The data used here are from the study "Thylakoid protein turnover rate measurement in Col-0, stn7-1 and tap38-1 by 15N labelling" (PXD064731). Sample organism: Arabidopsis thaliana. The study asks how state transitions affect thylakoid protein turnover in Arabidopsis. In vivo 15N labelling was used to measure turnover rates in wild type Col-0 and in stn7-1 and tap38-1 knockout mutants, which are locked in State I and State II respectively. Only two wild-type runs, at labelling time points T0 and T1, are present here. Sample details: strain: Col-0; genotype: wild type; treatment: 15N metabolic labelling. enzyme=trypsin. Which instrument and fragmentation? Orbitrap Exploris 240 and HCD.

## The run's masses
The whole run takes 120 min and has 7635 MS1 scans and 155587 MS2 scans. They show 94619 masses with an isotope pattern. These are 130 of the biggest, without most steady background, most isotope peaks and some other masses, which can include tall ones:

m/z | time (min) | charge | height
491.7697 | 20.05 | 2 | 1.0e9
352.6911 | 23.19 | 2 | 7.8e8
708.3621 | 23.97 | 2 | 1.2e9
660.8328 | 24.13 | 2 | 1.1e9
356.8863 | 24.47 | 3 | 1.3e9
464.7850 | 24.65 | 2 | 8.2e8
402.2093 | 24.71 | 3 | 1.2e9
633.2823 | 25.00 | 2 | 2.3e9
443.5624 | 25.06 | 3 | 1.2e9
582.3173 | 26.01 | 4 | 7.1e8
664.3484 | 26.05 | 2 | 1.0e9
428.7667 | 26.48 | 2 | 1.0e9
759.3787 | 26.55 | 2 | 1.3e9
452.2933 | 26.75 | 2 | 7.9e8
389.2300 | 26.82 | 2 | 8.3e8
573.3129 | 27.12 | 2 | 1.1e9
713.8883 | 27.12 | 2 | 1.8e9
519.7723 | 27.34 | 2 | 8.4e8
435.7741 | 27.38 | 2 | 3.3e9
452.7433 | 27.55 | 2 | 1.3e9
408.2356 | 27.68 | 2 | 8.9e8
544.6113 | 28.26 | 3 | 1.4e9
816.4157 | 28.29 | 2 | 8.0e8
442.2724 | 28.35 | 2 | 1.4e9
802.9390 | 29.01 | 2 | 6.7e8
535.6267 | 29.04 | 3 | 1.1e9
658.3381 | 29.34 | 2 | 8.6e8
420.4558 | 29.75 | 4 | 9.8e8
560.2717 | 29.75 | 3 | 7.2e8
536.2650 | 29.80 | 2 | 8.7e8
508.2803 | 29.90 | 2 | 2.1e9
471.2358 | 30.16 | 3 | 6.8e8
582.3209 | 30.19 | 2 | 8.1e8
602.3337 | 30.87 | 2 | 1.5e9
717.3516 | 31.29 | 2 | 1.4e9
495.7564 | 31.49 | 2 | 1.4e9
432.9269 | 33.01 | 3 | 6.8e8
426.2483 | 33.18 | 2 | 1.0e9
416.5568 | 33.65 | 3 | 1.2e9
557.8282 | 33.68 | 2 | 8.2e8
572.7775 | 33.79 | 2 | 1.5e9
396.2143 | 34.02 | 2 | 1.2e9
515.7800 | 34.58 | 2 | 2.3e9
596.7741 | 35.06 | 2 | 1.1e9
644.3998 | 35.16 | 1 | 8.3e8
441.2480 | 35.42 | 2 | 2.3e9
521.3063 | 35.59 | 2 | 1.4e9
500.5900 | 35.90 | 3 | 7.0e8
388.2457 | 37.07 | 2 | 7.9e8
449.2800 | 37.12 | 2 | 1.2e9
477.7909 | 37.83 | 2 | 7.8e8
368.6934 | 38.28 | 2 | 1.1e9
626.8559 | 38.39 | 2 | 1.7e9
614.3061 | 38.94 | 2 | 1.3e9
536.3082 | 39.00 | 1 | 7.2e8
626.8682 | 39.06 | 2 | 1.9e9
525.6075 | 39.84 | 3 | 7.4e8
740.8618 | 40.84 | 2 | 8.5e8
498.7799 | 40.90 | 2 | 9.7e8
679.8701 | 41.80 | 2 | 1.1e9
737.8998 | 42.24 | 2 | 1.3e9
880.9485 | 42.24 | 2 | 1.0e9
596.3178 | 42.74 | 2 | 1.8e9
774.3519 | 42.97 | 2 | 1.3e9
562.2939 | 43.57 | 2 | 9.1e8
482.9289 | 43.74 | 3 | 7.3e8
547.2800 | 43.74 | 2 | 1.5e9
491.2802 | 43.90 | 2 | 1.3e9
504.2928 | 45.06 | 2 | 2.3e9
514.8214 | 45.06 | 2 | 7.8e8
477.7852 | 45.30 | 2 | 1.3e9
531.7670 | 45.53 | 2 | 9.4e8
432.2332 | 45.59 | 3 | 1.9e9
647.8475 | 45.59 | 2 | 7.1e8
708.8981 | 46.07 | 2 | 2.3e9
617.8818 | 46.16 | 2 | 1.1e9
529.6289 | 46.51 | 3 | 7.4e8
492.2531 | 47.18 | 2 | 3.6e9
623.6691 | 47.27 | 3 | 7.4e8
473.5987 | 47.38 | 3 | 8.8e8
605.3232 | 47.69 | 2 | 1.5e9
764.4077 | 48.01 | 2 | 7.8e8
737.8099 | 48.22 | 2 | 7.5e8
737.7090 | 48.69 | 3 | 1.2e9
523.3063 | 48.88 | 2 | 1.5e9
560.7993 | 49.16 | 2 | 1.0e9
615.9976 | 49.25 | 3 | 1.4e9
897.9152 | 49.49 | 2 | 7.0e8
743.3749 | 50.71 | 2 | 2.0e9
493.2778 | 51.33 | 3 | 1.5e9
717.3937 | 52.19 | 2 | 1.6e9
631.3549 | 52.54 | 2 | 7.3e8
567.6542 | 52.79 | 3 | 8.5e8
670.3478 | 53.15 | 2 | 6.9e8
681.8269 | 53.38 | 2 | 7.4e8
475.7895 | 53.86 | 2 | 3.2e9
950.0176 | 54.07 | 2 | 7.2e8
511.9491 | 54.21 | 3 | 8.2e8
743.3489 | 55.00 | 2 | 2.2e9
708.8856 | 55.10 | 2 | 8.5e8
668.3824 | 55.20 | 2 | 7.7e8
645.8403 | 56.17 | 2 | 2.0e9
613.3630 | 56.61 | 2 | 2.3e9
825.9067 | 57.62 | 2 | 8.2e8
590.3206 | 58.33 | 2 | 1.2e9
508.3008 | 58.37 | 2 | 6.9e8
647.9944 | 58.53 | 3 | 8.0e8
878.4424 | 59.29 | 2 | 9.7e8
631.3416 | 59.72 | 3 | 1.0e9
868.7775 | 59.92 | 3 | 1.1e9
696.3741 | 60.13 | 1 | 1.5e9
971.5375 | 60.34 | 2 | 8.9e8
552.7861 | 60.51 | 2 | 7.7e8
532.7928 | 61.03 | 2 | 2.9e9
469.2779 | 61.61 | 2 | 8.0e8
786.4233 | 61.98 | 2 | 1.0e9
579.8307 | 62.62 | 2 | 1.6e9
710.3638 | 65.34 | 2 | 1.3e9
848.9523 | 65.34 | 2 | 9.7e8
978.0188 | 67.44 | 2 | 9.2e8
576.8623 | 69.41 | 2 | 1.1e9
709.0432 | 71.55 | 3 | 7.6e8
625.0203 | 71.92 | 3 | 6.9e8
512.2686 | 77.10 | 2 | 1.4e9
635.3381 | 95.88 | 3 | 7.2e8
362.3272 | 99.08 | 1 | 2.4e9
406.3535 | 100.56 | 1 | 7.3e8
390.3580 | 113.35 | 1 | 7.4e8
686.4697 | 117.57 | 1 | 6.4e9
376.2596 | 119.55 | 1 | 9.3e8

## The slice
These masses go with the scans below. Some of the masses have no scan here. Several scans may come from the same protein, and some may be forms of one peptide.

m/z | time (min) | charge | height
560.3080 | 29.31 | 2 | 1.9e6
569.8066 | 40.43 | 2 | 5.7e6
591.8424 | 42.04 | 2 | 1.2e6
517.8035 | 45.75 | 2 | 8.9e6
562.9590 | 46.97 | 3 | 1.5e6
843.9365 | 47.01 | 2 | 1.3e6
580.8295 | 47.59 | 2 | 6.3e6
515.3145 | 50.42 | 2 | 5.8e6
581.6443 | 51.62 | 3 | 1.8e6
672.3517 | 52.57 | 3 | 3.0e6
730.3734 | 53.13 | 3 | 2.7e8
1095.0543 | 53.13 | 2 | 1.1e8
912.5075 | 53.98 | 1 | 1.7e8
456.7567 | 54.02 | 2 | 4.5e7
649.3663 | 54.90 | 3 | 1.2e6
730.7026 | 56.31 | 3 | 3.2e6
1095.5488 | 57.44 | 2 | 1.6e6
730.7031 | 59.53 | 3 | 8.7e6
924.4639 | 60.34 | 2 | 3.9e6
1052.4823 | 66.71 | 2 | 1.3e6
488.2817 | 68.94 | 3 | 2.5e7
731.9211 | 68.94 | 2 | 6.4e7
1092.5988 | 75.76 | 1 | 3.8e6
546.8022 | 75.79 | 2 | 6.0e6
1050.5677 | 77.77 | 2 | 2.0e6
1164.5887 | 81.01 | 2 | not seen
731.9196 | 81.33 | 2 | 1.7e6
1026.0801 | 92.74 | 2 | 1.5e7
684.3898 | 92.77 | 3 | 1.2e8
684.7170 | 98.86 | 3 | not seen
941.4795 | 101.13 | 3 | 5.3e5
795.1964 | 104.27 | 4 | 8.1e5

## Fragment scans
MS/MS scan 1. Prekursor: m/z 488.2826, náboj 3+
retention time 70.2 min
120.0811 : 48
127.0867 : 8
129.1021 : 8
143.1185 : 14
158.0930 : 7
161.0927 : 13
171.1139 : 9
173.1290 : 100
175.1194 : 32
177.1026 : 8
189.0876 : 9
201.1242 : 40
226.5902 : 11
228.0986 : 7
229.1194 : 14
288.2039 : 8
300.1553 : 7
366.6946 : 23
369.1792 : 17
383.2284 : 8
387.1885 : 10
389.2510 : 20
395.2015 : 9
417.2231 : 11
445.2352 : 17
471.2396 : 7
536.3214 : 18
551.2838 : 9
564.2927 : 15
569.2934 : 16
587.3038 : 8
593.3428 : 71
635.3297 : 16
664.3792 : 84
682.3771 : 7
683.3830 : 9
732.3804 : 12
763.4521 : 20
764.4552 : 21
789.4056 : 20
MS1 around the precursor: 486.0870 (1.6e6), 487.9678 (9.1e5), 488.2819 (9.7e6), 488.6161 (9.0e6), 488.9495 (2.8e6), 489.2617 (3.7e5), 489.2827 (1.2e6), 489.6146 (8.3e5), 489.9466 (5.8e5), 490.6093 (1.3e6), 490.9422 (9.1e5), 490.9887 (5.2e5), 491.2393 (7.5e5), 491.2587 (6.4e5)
Matched peaks: imm. F 120.0811, int. VA-CO 143.1185, y(1)-NH3 158.0930, int. VA 171.1139, a(2) 173.1290, y(1) 175.1194, b(2) 201.1242, int. ID 229.1194, y(2) 288.2039, int. IDA 300.1553, int. IDAS 387.1885, y(3) 389.2510, y(4) 536.3214, b(6)-H2O 569.2934, b(6) 587.3038, y(5) 593.3428, y(6) 664.3792, b(7)-H2O 682.3771, y(7) 763.4521
ID: TVIDASLVAGFTIR
Confidence: 99%

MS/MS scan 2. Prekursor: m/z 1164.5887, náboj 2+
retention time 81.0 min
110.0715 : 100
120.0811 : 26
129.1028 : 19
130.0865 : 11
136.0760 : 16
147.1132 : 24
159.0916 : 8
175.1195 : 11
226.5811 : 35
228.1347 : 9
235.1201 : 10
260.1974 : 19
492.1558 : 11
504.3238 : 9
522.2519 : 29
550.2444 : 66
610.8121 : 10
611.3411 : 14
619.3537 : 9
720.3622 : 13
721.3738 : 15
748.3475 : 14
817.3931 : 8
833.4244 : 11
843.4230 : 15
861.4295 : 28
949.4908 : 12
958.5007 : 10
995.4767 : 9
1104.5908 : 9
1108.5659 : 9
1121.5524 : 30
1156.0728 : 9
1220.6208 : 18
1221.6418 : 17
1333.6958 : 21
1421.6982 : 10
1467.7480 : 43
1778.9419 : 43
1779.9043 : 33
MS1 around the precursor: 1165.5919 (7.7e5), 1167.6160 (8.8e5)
Matched peaks: imm. H 110.0715, y(1)-H2O 129.1028, y(1)-NH3 130.0865, imm. Y 136.0760, y(1) 147.1132, int. HP 235.1201, y(2) 260.1974, y(4) 504.3238, a(5) 522.2519, b(5) 550.2444, b(11) 2+ 610.8121, y(5) 619.3537, b(7) 748.3475, b(8)-H2O 843.4230, b(8) 861.4295, y(17)-H2O 2+ 949.4908, y(17) 2+ 958.5007, y(9) 995.4767, y(10) 1108.5659, b(10) 1121.5524, p-NH3 2+ 1156.0728, b(11) 1220.6208, b(12) 1333.6958, y(13) 1467.7480, y(16) 1778.9419
ID: C(pyrocam)VAVHPTLPYVLSSSDDMLIK
Confidence: 70%

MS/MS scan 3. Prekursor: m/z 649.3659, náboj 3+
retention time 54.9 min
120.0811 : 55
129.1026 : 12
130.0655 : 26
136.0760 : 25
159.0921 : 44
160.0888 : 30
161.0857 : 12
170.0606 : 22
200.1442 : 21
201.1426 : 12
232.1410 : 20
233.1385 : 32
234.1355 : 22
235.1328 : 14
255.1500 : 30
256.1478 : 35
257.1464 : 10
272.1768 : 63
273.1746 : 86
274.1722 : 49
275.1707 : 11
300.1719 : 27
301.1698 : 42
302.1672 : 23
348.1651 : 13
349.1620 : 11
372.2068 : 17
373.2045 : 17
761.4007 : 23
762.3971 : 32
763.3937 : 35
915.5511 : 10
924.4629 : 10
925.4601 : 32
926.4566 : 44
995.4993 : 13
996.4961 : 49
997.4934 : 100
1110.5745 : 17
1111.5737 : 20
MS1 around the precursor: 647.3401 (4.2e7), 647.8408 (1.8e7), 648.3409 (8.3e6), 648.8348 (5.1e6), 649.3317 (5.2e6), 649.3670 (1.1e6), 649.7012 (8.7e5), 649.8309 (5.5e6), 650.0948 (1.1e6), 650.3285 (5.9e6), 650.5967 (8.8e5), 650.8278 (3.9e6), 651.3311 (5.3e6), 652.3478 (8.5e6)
Matched peaks: imm. F 120.0811, y(1)-H2O 129.1026, y(8) 915.5511, b(10)-H2O 1110.5745, b(10)-NH3 1111.5737
ID: PQVLNFFANPTITVEKK
Confidence: 55%

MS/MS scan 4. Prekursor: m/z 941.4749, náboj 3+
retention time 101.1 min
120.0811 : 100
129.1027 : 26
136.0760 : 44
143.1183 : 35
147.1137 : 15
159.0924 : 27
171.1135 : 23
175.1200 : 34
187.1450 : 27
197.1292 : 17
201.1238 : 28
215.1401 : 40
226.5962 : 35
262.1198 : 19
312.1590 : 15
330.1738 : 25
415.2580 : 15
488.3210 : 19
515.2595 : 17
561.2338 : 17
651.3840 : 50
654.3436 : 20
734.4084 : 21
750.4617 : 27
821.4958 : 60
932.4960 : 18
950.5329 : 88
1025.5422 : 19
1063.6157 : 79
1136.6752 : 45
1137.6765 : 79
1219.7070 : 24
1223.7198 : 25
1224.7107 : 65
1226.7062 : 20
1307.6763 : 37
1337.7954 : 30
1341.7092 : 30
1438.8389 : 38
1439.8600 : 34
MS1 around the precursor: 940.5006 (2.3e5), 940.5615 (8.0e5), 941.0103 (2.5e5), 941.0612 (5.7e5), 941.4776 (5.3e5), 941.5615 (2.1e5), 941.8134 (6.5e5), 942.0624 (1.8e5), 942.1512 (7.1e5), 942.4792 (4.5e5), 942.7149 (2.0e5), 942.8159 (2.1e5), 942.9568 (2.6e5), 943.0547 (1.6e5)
Matched peaks: imm. F 120.0811, imm. Y 136.0760, a(2) 143.1183, b(2) 171.1135, y(1) 175.1200, int. LT-CO 187.1450, int. LT-H2O 197.1292, int. SL 201.1238, int. LT 215.1401, int. FN 262.1198, y(4) 488.3210, y(5) 651.3840, y(6) 750.4617, y(7) 821.4958, y(8) 950.5329, y(9) 1063.6157, y(11) 1219.7070
ID: AVFNYDFDSLTNDTGVIEAVYTVLR
Confidence: 90%

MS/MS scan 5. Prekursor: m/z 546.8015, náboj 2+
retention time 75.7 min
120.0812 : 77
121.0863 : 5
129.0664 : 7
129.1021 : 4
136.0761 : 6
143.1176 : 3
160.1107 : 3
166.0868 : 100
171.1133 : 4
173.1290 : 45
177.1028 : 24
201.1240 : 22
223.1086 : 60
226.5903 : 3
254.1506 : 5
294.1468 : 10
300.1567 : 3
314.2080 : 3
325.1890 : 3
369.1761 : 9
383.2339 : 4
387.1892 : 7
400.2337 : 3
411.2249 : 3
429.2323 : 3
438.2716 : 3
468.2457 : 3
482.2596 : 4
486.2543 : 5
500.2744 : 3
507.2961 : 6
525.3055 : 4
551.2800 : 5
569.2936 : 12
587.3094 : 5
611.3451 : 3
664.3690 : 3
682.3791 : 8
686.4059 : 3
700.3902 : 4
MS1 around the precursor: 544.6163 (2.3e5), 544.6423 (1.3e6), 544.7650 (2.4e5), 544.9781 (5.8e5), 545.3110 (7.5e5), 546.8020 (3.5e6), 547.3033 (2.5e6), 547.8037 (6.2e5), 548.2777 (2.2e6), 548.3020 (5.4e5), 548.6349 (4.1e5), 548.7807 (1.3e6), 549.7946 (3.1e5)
Compared with scan 1, this peptide measures about 370.24 Da lighter. Shared peaks include that scan's b(2) and b(6). Moved by the same mass: scan 1's y(4) to 166.0868 (y(1) here), y(5) to 223.1086 (y(2) here), y(6) to 294.1468 (y(3) here).
Matched peaks: imm. F 120.0812, imm. F isotope 121.0863, int. AG 129.0664, int. VA-CO 143.1176, y(1) 166.0868, int. VA 171.1133, a(2) 173.1290, b(2) 201.1240, y(2) 223.1086, y(3) 294.1468, int. IDA 300.1567, b(3) 314.2080, int. IDAS 387.1892, b(4)-H2O 411.2249, b(4) 429.2323, b(5)-H2O 482.2596, b(5) 500.2744, b(6)-H2O 569.2936, b(6) 587.3094, y(7) 664.3690, b(7)-H2O 682.3791, b(7) 700.3902
ID: TVIDASLVAGF
Confidence: 99%

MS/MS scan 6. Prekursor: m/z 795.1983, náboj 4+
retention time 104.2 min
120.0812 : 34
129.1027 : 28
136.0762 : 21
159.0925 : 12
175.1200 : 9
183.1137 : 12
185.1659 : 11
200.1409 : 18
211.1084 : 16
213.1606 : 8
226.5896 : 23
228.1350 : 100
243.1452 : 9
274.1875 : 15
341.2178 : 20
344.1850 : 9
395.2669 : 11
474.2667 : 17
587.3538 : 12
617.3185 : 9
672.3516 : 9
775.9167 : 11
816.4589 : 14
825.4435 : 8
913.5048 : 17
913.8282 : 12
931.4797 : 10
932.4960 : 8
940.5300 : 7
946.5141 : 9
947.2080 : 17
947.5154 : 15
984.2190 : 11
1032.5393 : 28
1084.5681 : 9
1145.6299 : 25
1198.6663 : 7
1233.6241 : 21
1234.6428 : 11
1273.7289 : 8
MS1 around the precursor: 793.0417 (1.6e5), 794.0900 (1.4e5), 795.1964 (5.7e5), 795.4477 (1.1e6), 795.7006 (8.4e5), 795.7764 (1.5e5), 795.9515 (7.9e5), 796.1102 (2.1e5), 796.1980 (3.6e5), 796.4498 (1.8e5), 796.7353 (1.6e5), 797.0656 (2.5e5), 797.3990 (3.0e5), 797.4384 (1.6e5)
Matched peaks: imm. F 120.0812, imm. Y 136.0762, y(1) 175.1200, int. IV-CO 185.1659, a(2) 200.1409, b(2)-NH3 211.1084, int. IV 213.1606, b(2) 228.1350, int. NK 243.1452, y(2) 274.1875, b(3) 341.2178, int. TEI 344.1850, y(4) 474.2667, y(5) 587.3538, y(13) 2+ 775.9167, y(7) 816.4589, y(14) 2+ 825.4435, y(23) 3+ 913.5048, y(8) 931.4797, y(16) 2+ 946.5141, y(25) 3+ 984.2190, y(9) 1032.5393, y(18) 2+ 1084.5681, y(10) 1145.6299, y(11) 1273.7289
ID: INIVTEIVKEFELVYNKLTDTQLAEVR
Confidence: 99%

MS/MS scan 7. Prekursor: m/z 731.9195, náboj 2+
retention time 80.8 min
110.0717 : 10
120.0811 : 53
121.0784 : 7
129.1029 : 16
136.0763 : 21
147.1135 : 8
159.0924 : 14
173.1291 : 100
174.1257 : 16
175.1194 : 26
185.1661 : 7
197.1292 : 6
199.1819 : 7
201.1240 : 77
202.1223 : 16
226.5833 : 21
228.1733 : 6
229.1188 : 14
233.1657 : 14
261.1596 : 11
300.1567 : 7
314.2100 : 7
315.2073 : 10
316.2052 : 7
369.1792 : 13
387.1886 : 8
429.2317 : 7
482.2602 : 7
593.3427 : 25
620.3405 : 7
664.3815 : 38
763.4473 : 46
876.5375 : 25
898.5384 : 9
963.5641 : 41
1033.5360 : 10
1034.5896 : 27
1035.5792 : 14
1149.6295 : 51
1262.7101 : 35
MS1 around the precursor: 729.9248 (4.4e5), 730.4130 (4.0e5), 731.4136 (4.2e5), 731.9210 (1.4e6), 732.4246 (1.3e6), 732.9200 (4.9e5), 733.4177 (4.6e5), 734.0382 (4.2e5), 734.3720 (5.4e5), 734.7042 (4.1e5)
Same neutral mass as scan 1, in a different charge state, but 11 min later. The peaks in common include that scan's b(2), y(1), y(5), y(6) and y(7).
Matched peaks: imm. F 120.0811, a(2) 173.1291, y(1) 175.1194, b(2) 201.1240, int. ID 229.1188, int. IDA 300.1567, b(3) 314.2100, int. IDAS 387.1886, b(4) 429.2317, b(5)-H2O 482.2602, y(5) 593.3427, y(6) 664.3815, y(7) 763.4473, y(8) 876.5375, y(9) 963.5641, y(10) 1034.5896, y(11) 1149.6295, y(12) 1262.7101
ID: TVIDASLVAGFTIR
Confidence: 99%

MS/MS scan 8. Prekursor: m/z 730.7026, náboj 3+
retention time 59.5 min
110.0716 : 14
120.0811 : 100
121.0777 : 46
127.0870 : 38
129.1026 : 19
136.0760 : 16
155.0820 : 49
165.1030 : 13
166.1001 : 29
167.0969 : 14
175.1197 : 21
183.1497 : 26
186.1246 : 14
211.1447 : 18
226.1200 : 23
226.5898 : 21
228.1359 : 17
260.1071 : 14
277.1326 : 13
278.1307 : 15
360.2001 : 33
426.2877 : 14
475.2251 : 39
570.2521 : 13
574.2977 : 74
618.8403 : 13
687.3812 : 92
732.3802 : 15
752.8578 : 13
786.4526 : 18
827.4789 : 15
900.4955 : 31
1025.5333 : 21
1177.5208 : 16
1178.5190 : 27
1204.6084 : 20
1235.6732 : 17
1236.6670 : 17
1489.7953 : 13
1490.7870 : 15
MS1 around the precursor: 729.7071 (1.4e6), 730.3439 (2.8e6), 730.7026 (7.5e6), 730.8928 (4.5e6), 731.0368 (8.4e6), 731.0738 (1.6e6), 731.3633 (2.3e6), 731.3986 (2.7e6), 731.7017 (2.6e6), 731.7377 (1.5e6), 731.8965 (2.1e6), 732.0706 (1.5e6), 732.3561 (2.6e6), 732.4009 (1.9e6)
Matched peaks: imm. H 110.0716, imm. F 120.0811, y(1) 175.1197, int. LN 228.1359, y(3) 360.2001, y(4) 475.2251, y(5) 574.2977, y(6) 687.3812, y(13) 2+ 732.3802, y(7) 786.4526, y(8) 900.4955, b(11) 1177.5208
ID: SSSLQSHTSN(deam)FLNVLVDANR
Confidence: 60%
Competing matches: SSSLQ(deam)SHTSNFLNVLVDANR (20%)

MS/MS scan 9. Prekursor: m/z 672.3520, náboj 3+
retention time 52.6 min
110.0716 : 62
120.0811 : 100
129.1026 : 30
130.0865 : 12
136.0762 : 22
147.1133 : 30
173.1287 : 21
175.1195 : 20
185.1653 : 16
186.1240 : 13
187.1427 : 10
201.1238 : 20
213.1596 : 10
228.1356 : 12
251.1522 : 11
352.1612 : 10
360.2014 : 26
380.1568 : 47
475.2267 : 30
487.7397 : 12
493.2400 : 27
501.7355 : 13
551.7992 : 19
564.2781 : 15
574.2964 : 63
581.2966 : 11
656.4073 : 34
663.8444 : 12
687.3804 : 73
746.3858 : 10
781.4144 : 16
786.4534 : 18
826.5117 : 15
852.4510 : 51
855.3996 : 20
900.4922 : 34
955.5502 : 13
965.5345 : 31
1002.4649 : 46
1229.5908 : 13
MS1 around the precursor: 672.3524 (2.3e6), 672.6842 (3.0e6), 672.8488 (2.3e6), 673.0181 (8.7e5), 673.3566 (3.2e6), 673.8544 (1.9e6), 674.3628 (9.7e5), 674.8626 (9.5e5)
Matched peaks: imm. H 110.0716, imm. F 120.0811, a(2) 173.1287, y(1) 175.1195, int. VL-CO 185.1653, b(2) 201.1238, int. VL 213.1596, int. LN 228.1356, y(3) 360.2014, y(4) 475.2267, b(9) 2+ 501.7355, y(5) 574.2964, y(6) 687.3804, y(7) 786.4534, b(8) 855.3996, y(8) 900.4922, b(9) 1002.4649, b(11) 1229.5908
ID: SLQSHTSNFLNVLVDANR
Confidence: 99%

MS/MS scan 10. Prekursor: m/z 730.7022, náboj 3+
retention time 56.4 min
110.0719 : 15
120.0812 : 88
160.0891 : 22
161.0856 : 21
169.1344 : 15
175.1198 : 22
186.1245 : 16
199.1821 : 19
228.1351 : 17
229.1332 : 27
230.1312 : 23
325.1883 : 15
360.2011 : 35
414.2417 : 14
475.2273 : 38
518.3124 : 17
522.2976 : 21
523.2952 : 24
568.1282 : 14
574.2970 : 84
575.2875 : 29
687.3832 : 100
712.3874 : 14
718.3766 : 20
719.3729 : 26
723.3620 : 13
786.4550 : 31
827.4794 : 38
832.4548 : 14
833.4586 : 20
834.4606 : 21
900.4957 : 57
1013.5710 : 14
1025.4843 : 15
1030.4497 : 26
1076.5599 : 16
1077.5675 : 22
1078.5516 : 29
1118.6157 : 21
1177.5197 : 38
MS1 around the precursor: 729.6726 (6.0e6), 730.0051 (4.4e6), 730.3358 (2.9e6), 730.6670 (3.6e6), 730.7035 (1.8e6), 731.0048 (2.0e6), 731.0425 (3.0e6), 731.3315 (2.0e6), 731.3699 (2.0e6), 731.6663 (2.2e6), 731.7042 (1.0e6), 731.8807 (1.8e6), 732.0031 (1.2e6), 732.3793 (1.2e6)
Relative to scan 9, the neutral mass is about 175.05 Da heavier. The peaks in common include scan 9's y(1), y(3), y(4), y(5), y(6), y(7) and y(8). Shifted by that mass: that scan's b(8) to 1030.4497 (b(10) here), b(9) to 1177.5197 (b(11) here).
Matched peaks: imm. H 110.0719, imm. F 120.0812, y(1) 175.1198, int. LN 228.1351, y(3) 360.2011, y(4) 475.2273, y(5) 574.2970, y(6) 687.3832, y(7) 786.4550, y(8) 900.4957, y(9) 1013.5710, b(10) 1030.4497, b(11) 1177.5197
ID: SSSLQSHTSN(deam)FLNVLVDANR
Confidence: 50%
Competing matches: SSSLQ(deam)SHTSNFLNVLVDANR (35%)

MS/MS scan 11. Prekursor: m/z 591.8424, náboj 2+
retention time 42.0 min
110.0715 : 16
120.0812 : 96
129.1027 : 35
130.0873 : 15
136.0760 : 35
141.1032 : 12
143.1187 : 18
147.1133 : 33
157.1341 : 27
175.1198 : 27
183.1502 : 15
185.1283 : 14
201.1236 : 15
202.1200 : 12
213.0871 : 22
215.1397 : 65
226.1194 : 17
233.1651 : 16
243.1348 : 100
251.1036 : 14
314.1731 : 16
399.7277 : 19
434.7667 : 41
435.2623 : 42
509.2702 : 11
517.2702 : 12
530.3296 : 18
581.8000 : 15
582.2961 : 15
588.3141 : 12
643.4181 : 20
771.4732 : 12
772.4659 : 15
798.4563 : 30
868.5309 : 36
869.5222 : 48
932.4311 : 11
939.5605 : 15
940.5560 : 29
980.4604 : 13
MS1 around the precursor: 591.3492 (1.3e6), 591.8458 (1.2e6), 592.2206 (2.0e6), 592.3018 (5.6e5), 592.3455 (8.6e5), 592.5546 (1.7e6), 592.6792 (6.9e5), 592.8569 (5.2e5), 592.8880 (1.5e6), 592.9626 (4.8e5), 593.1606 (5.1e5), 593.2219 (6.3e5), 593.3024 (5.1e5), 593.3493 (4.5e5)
Matched peaks: y(1)-H2O 129.1027, y(1)-NH3 130.0873, y(1) 147.1133, int. LA-CO 157.1341, int. LA 185.1283, y(2)-NH3 201.1236, a(2) 215.1397, b(2) 243.1348, b(3) 314.1731, y(8) 2+ 435.2623, y(5) 530.3296, y(6) 643.4181, y(7) 772.4659, y(8) 869.5222, y(9) 940.5560
ID: LEAPQ(deam)LAQIAK
Confidence: 90%
Competing matches: LEAPQLAQIAK isolated at M+1 (5%)

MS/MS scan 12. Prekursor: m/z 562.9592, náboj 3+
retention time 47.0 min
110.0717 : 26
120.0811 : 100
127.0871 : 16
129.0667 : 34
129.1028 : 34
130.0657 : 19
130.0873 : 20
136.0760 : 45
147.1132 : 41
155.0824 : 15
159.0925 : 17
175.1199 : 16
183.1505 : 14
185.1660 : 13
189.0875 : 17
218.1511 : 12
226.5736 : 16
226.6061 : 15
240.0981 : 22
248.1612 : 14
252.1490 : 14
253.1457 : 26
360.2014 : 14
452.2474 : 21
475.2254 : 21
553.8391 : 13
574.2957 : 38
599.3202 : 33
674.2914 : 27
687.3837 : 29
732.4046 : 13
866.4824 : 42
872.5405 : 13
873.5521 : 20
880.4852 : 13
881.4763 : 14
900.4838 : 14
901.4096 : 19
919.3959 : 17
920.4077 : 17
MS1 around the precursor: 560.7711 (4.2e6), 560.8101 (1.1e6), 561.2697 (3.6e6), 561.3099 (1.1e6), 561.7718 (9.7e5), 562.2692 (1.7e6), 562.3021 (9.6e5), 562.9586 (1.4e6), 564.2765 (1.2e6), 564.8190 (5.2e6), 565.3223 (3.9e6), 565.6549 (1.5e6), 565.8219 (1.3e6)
Compared with scan 9, the neutral mass is about 328.18 Da lighter. Recurring here: scan 9's y(1), y(3), y(4), y(5), y(6) and y(8). Shifted by that mass: scan 9's b(9) to 674.2914 (b(6) here), b(11) to 901.4096 (b(8) here).
Matched peaks: imm. H 110.0717, imm. F 120.0811, y(1) 175.1199, y(3) 360.2014, y(4) 475.2254, y(5) 574.2957, b(6) 674.2914, y(6) 687.3837, y(8) 900.4838, b(8) 901.4096
ID: SHTSNFLNVLVDANR
Confidence: 99%

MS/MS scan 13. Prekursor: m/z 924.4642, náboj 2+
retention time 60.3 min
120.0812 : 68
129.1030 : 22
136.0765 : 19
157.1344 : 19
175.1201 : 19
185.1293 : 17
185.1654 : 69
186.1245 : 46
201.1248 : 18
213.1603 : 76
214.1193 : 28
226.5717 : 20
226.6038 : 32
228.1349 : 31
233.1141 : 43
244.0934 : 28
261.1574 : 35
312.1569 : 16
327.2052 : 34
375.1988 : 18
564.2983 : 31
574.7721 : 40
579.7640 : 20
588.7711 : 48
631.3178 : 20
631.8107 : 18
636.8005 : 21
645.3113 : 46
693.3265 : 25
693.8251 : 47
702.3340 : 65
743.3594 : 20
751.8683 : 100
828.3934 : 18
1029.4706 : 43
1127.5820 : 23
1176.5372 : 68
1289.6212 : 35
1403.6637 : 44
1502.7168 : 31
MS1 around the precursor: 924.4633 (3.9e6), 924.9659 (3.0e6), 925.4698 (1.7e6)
Matched peaks: imm. F 120.0812, int. VL-CO 185.1654, int. NV-CO 186.1245, int. SL 201.1248, int. VL 213.1603, int. NV 214.1193, int. LN 228.1349, y(2) 233.1141, b(3)-H2O 244.0934, int. LNV 327.2052, b(11)-H2O 2+ 579.7640, b(11) 2+ 588.7711, b(12)-NH3 2+ 636.8005, b(12) 2+ 645.3113, b(13)-H2O 2+ 693.3265, b(13)-NH3 2+ 693.8251, b(13) 2+ 702.3340, b(14)-NH3 2+ 743.3594, b(14) 2+ 751.8683, b(8) 828.3934, b(10) 1029.4706, b(11) 1176.5372, b(12) 1289.6212, b(13) 1403.6637, b(14) 1502.7168
ID: SSSLQSHTSNFLNVLVD
Confidence: 90%

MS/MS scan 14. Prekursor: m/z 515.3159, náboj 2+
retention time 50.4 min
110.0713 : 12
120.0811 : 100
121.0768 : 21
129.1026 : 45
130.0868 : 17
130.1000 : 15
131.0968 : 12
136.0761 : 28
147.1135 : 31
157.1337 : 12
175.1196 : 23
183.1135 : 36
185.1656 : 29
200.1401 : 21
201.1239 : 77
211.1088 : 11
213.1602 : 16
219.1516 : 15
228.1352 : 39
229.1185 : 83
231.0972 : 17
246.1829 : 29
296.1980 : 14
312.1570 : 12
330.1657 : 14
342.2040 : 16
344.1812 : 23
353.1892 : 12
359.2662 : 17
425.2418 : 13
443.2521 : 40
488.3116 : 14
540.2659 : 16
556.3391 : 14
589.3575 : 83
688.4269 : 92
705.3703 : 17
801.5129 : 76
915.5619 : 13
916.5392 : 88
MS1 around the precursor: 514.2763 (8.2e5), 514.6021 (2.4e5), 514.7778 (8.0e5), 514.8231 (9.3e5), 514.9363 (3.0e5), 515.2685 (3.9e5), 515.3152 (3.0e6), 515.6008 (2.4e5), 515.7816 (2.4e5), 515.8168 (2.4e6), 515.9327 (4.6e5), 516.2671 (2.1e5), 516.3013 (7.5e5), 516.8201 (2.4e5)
Matched peaks: y(1)-H2O 129.1026, y(1)-NH3 130.0868, y(1) 147.1135, int. IV-CO 185.1656, a(2) 201.1239, b(2)-H2O 211.1088, int. IV 213.1602, b(2) 229.1185, int. TE 231.0972, y(2) 246.1829, int. VTE-H2O 312.1570, int. VTE 330.1657, b(3) 342.2040, int. TEI 344.1812, y(3) 359.2662, int. IVTE 443.2521, y(4) 488.3116, y(5) 589.3575, y(6) 688.4269, y(7) 801.5129, y(8) 916.5392
ID: IN(deam)IVTEIVK
Confidence: 99%

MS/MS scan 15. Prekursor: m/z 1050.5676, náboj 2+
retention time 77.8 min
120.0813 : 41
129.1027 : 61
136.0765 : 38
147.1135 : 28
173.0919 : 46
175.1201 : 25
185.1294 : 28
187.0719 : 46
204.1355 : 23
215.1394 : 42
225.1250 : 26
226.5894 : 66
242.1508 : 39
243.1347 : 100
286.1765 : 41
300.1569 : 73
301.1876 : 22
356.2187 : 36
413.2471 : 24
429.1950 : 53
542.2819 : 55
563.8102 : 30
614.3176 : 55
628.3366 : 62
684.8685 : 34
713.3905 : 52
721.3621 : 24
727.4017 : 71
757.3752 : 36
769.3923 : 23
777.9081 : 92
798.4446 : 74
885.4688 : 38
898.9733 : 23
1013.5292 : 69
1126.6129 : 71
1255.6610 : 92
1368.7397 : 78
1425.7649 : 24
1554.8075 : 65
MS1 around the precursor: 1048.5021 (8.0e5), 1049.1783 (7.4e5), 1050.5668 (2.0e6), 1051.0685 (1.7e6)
Matched peaks: y(2)-H2O 173.0919, int. IA 185.1294, int. GE 187.0719, int. LE-CO 215.1394, int. LE-H2O 225.1250, int. QL 242.1508, int. LE 243.1347, y(3)-H2O 286.1765, int. DIA 300.1569, int. LEL 356.2187, b(10) 2+ 563.8102, b(5) 614.3176, b(11) 2+ 628.3366, b(12) 2+ 684.8685, b(13) 2+ 713.3905, b(6) 727.4017, b(14)-NH3 2+ 769.3923, b(14) 2+ 777.9081, b(7) 798.4446, b(8) 885.4688, b(9) 1013.5292, b(10) 1126.6129, b(11) 1255.6610, b(12) 1368.7397, b(13) 1425.7649, b(14) 1554.8075
ID: KQLEDIASQLELGEIQLAT isolated at M+1
Confidence: 45%
Competing matches: KQLEDIASQLELGEIQ(deam)LAT (45%)

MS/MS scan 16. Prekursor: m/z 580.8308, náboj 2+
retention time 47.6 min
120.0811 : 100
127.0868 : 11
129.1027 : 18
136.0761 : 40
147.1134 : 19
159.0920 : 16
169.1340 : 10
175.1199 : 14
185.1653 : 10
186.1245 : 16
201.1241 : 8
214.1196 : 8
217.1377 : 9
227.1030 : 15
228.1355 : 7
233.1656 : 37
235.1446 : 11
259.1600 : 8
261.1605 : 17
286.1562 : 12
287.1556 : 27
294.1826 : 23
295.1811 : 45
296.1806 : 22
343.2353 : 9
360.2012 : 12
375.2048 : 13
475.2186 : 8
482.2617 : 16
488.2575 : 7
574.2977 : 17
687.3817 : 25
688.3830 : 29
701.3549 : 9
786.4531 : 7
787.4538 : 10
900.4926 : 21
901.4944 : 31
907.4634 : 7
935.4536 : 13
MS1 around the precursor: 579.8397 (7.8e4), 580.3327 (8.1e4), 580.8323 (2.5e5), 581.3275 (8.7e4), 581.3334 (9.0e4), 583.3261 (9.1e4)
Compared with scan 12, the neutral mass is about 526.21 Da lighter. The peaks in common include scan 12's y(1), y(3), y(5), y(6) and y(8). Shifted by that mass: scan 12's b(8) to 375.2048 (b(3) here).
Matched peaks: imm. F 120.0811, y(1) 175.1199, a(2) 233.1656, b(2) 261.1605, y(3) 360.2012, b(3) 375.2048, y(5) 574.2977, y(6) 687.3817, y(7) 786.4531, y(8) 900.4926
ID: FLNVLVDANR
Confidence: 99%

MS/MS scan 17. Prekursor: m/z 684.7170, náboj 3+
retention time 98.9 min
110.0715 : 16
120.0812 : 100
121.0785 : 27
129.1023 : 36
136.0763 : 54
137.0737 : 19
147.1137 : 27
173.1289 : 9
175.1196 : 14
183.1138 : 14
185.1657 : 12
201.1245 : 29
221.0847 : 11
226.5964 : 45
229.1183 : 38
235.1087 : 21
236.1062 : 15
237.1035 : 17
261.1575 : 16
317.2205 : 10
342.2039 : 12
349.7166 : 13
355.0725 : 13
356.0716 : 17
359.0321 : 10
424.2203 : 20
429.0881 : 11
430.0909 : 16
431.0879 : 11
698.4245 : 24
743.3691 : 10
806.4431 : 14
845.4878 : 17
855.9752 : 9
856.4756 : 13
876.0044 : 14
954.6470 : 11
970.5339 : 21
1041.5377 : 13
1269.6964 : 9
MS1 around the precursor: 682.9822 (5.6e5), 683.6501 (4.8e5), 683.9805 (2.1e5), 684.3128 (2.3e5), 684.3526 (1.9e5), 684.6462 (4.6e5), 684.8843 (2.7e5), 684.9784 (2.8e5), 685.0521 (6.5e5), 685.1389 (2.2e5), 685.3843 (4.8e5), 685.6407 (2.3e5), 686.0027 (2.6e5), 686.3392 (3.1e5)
Compared with scan 14, the neutral mass is about 1022.51 Da heavier. Recurring here: scan 14's b(2), b(3) and y(1).
Matched peaks: imm. F 120.0812, y(1)-H2O 129.1023, imm. Y 136.0763, y(1) 147.1137, a(2) 201.1245, b(2) 229.1183, y(2) 261.1575, b(3) 342.2039, y(3) 424.2203, y(13) 2+ 806.4431, y(14) 2+ 855.9752, y(14) 2+ isotope 856.4756, y(8) 1041.5377, b(11)-H2O 1269.6964
ID: IN(deam)IVTEIVKEFELVYNK
Confidence: 90%

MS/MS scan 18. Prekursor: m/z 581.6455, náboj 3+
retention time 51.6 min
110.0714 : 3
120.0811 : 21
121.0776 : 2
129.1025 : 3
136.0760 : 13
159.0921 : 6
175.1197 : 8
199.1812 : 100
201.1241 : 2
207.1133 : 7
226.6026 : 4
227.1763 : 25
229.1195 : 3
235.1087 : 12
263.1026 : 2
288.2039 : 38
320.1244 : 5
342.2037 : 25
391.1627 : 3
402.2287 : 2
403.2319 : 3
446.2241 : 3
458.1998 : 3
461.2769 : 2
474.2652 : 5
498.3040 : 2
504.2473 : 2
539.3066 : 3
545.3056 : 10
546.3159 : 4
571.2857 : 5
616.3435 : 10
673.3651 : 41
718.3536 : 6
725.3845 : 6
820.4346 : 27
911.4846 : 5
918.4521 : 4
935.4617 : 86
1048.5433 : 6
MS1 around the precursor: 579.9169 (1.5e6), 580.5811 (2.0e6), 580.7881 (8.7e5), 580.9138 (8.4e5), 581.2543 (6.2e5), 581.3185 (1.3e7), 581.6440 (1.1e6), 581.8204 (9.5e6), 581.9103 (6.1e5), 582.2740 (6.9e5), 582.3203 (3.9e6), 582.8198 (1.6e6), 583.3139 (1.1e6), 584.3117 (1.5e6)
Matched peaks: imm. H 110.0714, imm. F 120.0811, imm. W 159.0921, y(1) 175.1197, b(4) 458.1998, y(4) 539.3066, b(5) 571.2857, b(6) 718.3536, y(5) 725.3845, y(7) 911.4846
ID: RGEDIFISVWNLHR isolated at M+1
Confidence: 90%

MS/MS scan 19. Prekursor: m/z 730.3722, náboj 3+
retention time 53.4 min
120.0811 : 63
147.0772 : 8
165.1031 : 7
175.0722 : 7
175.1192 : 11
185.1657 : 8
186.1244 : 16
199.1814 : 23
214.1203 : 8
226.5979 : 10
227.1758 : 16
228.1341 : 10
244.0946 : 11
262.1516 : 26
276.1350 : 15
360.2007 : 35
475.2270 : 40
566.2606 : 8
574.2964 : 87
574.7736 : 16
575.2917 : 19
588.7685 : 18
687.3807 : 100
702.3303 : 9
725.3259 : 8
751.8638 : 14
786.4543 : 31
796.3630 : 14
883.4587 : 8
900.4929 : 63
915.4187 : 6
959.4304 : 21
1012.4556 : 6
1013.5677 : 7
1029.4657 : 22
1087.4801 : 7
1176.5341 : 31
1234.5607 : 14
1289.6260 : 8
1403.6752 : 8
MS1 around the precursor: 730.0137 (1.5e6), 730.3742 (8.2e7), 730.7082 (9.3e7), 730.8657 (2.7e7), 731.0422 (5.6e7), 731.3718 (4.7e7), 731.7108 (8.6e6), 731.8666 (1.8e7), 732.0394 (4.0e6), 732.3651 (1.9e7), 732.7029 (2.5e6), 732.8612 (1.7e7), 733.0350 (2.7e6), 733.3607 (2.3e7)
Against scan 9, this peptide measures about 174.06 Da heavier. Shared peaks include scan 9's y(1), y(3), y(4), y(5), y(6), y(7) and y(8). Moved by the same mass, divided by the ion's charge: that scan's b(8) to 1029.4657 (b(10) here), b(9) to 1176.5341 (b(11) here), b(9) 2+ to 588.7685 (b(11) 2+ here), b(11) to 1403.6752 (b(13) here).
Matched peaks: imm. F 120.0811, a(2) 147.0772, b(2) 175.0722, y(1) 175.1192, int. NV-CO 186.1244, int. NV 214.1203, int. LN 228.1341, b(3)-H2O 244.0946, y(3) 360.2007, y(4) 475.2270, y(5) 574.2964, b(11) 2+ 588.7685, y(6) 687.3807, b(13) 2+ 702.3303, b(14) 2+ 751.8638, y(7) 786.4543, y(8)-NH3 883.4587, y(8) 900.4929, b(9) 915.4187, y(9) 1013.5677, b(10) 1029.4657, b(11) 1176.5341, b(12) 1289.6260, b(13) 1403.6752
ID: SSSLQSHTSNFLNVLVDANR
Confidence: 99%

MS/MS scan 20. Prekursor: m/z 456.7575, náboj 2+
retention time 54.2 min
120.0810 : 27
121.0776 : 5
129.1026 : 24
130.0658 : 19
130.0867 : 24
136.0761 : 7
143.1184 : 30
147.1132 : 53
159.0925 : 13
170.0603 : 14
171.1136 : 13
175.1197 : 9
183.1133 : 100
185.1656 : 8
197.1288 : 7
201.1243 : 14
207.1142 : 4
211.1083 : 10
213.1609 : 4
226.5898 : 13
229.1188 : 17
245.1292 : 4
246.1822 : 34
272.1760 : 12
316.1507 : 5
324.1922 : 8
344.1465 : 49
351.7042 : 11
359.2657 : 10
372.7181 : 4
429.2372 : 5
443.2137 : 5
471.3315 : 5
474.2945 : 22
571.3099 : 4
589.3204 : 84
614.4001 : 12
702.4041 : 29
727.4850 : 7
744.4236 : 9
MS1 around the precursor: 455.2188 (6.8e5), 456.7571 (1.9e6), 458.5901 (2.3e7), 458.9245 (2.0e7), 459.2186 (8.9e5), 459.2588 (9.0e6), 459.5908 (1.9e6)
Matched peaks: y(1)-H2O 129.1026, y(1)-NH3 130.0867, y(1) 147.1132, a(2) 183.1133, int. VI-CO 185.1656, int. ID-CO 201.1243, b(2) 211.1083, int. VI 213.1609, int. ID 229.1188, y(2) 246.1822, b(3) 324.1922, int. IDD 344.1465, y(6) 2+ 351.7042, y(3) 359.2657, int. VIDD 443.2137, y(4) 474.2945, y(5)-H2O 571.3099, y(5) 589.3204, y(6) 702.4041
ID: (pyro)-QVIDDIVK
Confidence: 99%

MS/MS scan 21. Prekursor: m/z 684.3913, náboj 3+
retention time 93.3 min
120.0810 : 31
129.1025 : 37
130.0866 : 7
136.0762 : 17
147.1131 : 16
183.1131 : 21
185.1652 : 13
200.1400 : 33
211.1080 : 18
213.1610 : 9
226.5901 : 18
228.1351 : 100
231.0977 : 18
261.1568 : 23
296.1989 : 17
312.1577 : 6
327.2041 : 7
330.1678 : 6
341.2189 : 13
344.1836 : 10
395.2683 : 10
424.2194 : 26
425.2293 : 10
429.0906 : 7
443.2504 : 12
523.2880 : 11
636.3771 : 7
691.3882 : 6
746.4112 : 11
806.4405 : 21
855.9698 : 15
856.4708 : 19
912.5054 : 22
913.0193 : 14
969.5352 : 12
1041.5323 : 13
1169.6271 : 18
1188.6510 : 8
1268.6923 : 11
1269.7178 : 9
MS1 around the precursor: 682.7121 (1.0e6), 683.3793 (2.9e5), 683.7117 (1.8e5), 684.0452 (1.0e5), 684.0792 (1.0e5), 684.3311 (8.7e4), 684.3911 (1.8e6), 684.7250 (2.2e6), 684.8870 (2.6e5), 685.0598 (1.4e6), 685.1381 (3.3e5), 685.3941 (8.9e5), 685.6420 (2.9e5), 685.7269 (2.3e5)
Compared with scan 17, this peptide measures about 0.98 Da lighter. Shared peaks include scan 17's y(1), y(2), y(3), y(8), y(13) 2+ and y(14) 2+. Shifted by that mass: scan 17's b(2) to 228.1351, b(3) to 341.2189.
Matched peaks: imm. F 120.0810, y(1)-H2O 129.1025, y(1)-NH3 130.0866, imm. Y 136.0762, y(1) 147.1131, int. IV-CO 185.1652, a(2) 200.1400, b(2)-NH3 211.1080, int. IV 213.1610, b(2) 228.1351, int. TE 231.0977, y(2) 261.1568, int. VTE-H2O 312.1577, int. NIV 327.2041, int. VTE 330.1678, b(3) 341.2189, int. TEI 344.1836, y(3) 424.2194, int. IVTE 443.2504, y(4) 523.2880, y(5) 636.3771, y(11) 2+ 691.3882, y(13) 2+ 806.4405, y(14) 2+ 855.9698, y(14) 2+ isotope 856.4708, y(15) 2+ 912.5054, y(16) 2+ 969.5352, y(8) 1041.5323, y(9) 1169.6271, y(10) 1268.6923, b(11)-NH3 1269.7178
ID: INIVTEIVKEFELVYNK
Confidence: 99%

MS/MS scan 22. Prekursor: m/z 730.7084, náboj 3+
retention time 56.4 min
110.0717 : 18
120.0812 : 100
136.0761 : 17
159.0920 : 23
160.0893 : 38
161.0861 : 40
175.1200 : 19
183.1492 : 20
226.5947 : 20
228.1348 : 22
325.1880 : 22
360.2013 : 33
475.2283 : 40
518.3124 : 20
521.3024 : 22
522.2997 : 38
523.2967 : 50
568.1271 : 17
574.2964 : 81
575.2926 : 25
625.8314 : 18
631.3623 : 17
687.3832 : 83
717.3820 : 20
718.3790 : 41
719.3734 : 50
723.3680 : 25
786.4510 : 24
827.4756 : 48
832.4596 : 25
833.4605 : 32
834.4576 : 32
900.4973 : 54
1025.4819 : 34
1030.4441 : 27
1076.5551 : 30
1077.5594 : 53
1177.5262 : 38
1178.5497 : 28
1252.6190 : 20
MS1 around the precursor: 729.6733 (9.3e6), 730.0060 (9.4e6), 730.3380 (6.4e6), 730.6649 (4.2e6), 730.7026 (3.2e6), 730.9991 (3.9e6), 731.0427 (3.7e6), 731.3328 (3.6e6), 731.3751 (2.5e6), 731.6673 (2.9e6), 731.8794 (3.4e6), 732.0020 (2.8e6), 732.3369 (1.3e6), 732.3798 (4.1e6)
Matched peaks: imm. H 110.0717, imm. F 120.0812, y(1) 175.1200, y(3) 360.2013, y(4) 475.2283, y(5) 574.2964, y(6) 687.3832, y(7) 786.4510, y(8) 900.4973, b(10) 1030.4441, b(11) 1177.5262
ID: SSSLQSHTSN(deam)FLNVLVDANR
Confidence: 50%
Competing matches: SSSLQ(deam)SHTSNFLNVLVDANR (20%); SSSLQSHTSNFLNVLVDANR isolated at M+1 (15%)

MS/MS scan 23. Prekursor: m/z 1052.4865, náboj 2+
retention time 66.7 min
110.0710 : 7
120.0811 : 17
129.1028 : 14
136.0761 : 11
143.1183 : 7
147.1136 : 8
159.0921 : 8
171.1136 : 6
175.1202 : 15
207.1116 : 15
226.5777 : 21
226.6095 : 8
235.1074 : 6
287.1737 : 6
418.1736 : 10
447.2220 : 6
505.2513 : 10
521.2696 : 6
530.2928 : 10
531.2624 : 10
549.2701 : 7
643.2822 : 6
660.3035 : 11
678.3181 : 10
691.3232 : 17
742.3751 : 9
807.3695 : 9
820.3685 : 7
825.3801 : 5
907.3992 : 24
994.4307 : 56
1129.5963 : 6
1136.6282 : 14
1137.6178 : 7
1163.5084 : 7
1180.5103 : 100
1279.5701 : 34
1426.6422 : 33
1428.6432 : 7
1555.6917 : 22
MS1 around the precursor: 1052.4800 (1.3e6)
Matched peaks: imm. F 120.0811, int. GL-CO 143.1183, imm. W 159.0921, int. GL 171.1136, y(1) 175.1202, a(2) 207.1116, b(2) 235.1074, b(5)-H2O 418.1736, y(4) 505.2513, b(6)-H2O 531.2624, b(6) 549.2701, b(7)-H2O 660.3035, b(7) 678.3181, y(6) 691.3232, b(8)-H2O 807.3695, y(7) 820.3685, b(8) 825.3801, y(8) 907.3992, y(9) 994.4307, y(10) 1180.5103, y(11) 1279.5701, y(12) 1426.6422, y(13) 1555.6917
ID: SFGSGLEFVWSSEGEC(cam)AVR
Confidence: 99%

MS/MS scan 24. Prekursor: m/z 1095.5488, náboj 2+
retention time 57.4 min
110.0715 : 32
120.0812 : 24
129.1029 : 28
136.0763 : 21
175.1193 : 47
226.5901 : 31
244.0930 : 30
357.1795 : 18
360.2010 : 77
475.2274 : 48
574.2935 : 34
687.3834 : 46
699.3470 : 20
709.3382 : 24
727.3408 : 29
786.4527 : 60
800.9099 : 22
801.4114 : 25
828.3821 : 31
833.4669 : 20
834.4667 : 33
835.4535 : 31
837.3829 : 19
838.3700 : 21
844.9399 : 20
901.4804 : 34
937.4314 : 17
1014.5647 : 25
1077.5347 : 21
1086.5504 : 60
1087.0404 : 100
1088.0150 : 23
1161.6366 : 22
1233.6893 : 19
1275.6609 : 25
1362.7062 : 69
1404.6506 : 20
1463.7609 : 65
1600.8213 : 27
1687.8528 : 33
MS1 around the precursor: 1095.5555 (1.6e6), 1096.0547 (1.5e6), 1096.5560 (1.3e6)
Against scan 19, the neutral mass is about 0.99 Da heavier. The peaks in common include scan 19's y(1), y(3), y(4), y(5), y(6) and y(7). Moved by the same mass: that scan's b(13) to 1404.6506, y(8) to 901.4804, y(9) to 1014.5647.
Matched peaks: imm. H 110.0715, imm. F 120.0812, y(1) 175.1193, b(3)-H2O 244.0930, b(4)-H2O 357.1795, y(3) 360.2010, y(4) 475.2274, y(5) 574.2935, y(6) 687.3834, a(7) 699.3470, b(7)-H2O 709.3382, b(7) 727.3408, y(7) 786.4527, y(14) 2+ 800.9099, y(14) 2+ isotope 801.4114, b(8) 828.3821, y(8) 901.4804, y(9) 1014.5647, p-H2O 2+ 1086.5504, p-NH3 2+ 1087.0404, y(10) 1161.6366, y(11) 1275.6609, y(12) 1362.7062, b(13) 1404.6506, y(13) 1463.7609, y(14) 1600.8213, y(15) 1687.8528
ID: SSSLQSHTSNFLN(deam)VLVDANR
Confidence: 99%

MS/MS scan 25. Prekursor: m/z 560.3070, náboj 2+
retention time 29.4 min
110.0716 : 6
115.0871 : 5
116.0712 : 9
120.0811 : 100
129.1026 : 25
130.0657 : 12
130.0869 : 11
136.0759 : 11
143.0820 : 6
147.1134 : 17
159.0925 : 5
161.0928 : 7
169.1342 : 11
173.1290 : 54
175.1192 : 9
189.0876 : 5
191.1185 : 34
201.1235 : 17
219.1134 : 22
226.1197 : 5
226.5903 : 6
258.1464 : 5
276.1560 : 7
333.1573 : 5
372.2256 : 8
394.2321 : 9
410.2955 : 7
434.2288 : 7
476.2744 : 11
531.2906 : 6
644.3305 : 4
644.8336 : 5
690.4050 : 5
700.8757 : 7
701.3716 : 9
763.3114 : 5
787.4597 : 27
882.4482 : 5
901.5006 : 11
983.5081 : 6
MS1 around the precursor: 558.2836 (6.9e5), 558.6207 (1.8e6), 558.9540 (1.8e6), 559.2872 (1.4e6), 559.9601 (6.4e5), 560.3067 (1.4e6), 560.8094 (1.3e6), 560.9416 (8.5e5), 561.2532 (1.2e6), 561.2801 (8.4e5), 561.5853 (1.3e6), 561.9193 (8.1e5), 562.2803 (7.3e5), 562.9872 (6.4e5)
Matched peaks: imm. F 120.0811, y(1)-H2O 129.1026, y(1)-NH3 130.0869, y(1) 147.1134, int. TV-CO 173.1290, a(2) 191.1185, int. TV 201.1235, b(2) 219.1134, y(2)-H2O 258.1464, y(2) 276.1560, b(3) 333.1573, y(7) 2+ 394.2321, y(4) 476.2744, y(6) 690.4050, y(7) 787.4597, y(8) 901.5006
ID: FANPTITVEK
Confidence: 99%

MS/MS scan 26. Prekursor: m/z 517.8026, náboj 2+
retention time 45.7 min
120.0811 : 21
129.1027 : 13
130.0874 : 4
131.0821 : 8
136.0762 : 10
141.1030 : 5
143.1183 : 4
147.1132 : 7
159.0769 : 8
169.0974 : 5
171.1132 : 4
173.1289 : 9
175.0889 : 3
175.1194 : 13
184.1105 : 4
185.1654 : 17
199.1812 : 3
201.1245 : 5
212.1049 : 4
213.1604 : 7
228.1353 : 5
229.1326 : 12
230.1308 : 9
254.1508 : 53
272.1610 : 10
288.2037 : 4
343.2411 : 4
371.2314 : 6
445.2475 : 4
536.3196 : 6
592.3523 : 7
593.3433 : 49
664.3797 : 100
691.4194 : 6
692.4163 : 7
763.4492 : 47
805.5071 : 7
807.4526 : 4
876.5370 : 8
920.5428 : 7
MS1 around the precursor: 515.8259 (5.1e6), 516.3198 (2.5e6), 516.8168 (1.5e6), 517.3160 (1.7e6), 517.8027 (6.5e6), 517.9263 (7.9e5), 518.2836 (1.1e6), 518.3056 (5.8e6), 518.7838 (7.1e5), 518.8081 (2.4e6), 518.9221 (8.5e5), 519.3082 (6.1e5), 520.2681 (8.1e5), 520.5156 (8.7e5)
Relative to scan 7, this peptide measures about 428.23 Da lighter. The peaks in common include that scan's y(1), y(5), y(6), y(7) and y(8).
Matched peaks: imm. F 120.0811, a(2) 131.0821, int. VA-CO 143.1183, b(2) 159.0769, int. VA 171.1132, int. SL-CO 173.1289, y(1) 175.1194, int. LV-CO 185.1654, int. SL 201.1245, int. LV 213.1604, int. VAG 228.1353, b(3)-H2O 254.1508, b(3) 272.1610, y(2) 288.2037, b(4) 371.2314, y(4) 536.3196, y(5) 593.3433, y(6) 664.3797, y(7) 763.4492, y(8) 876.5370
ID: ASLVAGFTIR
Confidence: 99%

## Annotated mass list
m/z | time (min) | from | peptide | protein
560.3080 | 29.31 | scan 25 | FANPTITVEK | ATPD
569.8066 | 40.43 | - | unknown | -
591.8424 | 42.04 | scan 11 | LEAPQ(deam)LAQIAK | ATPD
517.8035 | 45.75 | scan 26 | ASLVAGFTIR | ATPD
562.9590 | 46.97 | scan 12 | SHTSNFLNVLVDANR | ATPD
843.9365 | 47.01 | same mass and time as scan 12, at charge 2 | SHTSNFLNVLVDANR | ATPD
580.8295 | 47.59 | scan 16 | FLNVLVDANR | ATPD
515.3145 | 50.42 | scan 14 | IN(deam)IVTEIVK | ATPD
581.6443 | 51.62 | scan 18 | RGEDIFISVWNLHR isolated at M+1 | CYP97A3
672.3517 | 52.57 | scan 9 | SLQSHTSNFLNVLVDANR | ATPD
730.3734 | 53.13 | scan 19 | SSSLQSHTSNFLNVLVDANR | ATPD
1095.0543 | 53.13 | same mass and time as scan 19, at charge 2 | SSSLQSHTSNFLNVLVDANR | ATPD
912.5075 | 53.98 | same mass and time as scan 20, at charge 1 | (pyro)-QVIDDIVK | ATPD
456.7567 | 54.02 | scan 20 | (pyro)-QVIDDIVK | ATPD
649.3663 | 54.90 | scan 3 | PQVLNFFANPTITVEKK (uncertain) | ATPD, if the peptide is right
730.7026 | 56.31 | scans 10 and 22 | SSSLQSHTSN(deam)FLNVLVDANR (site uncertain) | ATPD
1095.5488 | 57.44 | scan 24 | SSSLQSHTSNFLN(deam)VLVDANR | ATPD
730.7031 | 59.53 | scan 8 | SSSLQSHTSN(deam)FLNVLVDANR (uncertain) | ATPD, if the peptide is right
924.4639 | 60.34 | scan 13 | SSSLQSHTSNFLNVLVD | ATPD
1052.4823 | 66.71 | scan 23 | SFGSGLEFVWSSEGEC(cam)AVR | At1g52360 (or a close relative)
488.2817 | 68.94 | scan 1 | TVIDASLVAGFTIR | ATPD
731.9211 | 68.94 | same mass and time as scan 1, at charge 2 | TVIDASLVAGFTIR | ATPD
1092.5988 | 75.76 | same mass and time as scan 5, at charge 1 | TVIDASLVAGF | ATPD
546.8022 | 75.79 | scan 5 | TVIDASLVAGF | ATPD
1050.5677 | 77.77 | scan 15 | KQLEDIASQLELGEIQLAT isolated at M+1 (uncertain) | ATPD
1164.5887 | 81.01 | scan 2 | C(pyrocam)VAVHPTLPYVLSSSDDMLIK (uncertain) | At1g52360 (or a close relative), if the peptide is right
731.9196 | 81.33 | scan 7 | TVIDASLVAGFTIR | ATPD
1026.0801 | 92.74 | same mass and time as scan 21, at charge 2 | INIVTEIVKEFELVYNK | ATPD
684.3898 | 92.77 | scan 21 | INIVTEIVKEFELVYNK | ATPD
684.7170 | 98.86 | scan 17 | IN(deam)IVTEIVKEFELVYNK | ATPD
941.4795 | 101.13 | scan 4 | AVFNYDFDSLTNDTGVIEAVYTVLR | CYP97A3
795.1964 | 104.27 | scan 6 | INIVTEIVKEFELVYNKLTDTQLAEVR | ATPD

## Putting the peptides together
- Scans 1, 5, 6, 7, 9, 10, 11, 12, 13, 14, 15, 16, 17, 19, 20, 21, 22, 24, 25 and 26: 15 peptides of ATP synthase subunit delta, chloroplastic (ATPD, Q9SSS9). These scans cover residues 92-101, 104-158, 163-173, 188-201 and 216-234 of its 234 residues. Scans 3 and 8 may belong here too.
- Scans 4 and 18: 2 peptides of Protein LUTEIN DEFICIENT 5, chloroplastic (CYP97A3, Q93VK5). These scans cover residues 258-282 and 461-474 of its 595 residues.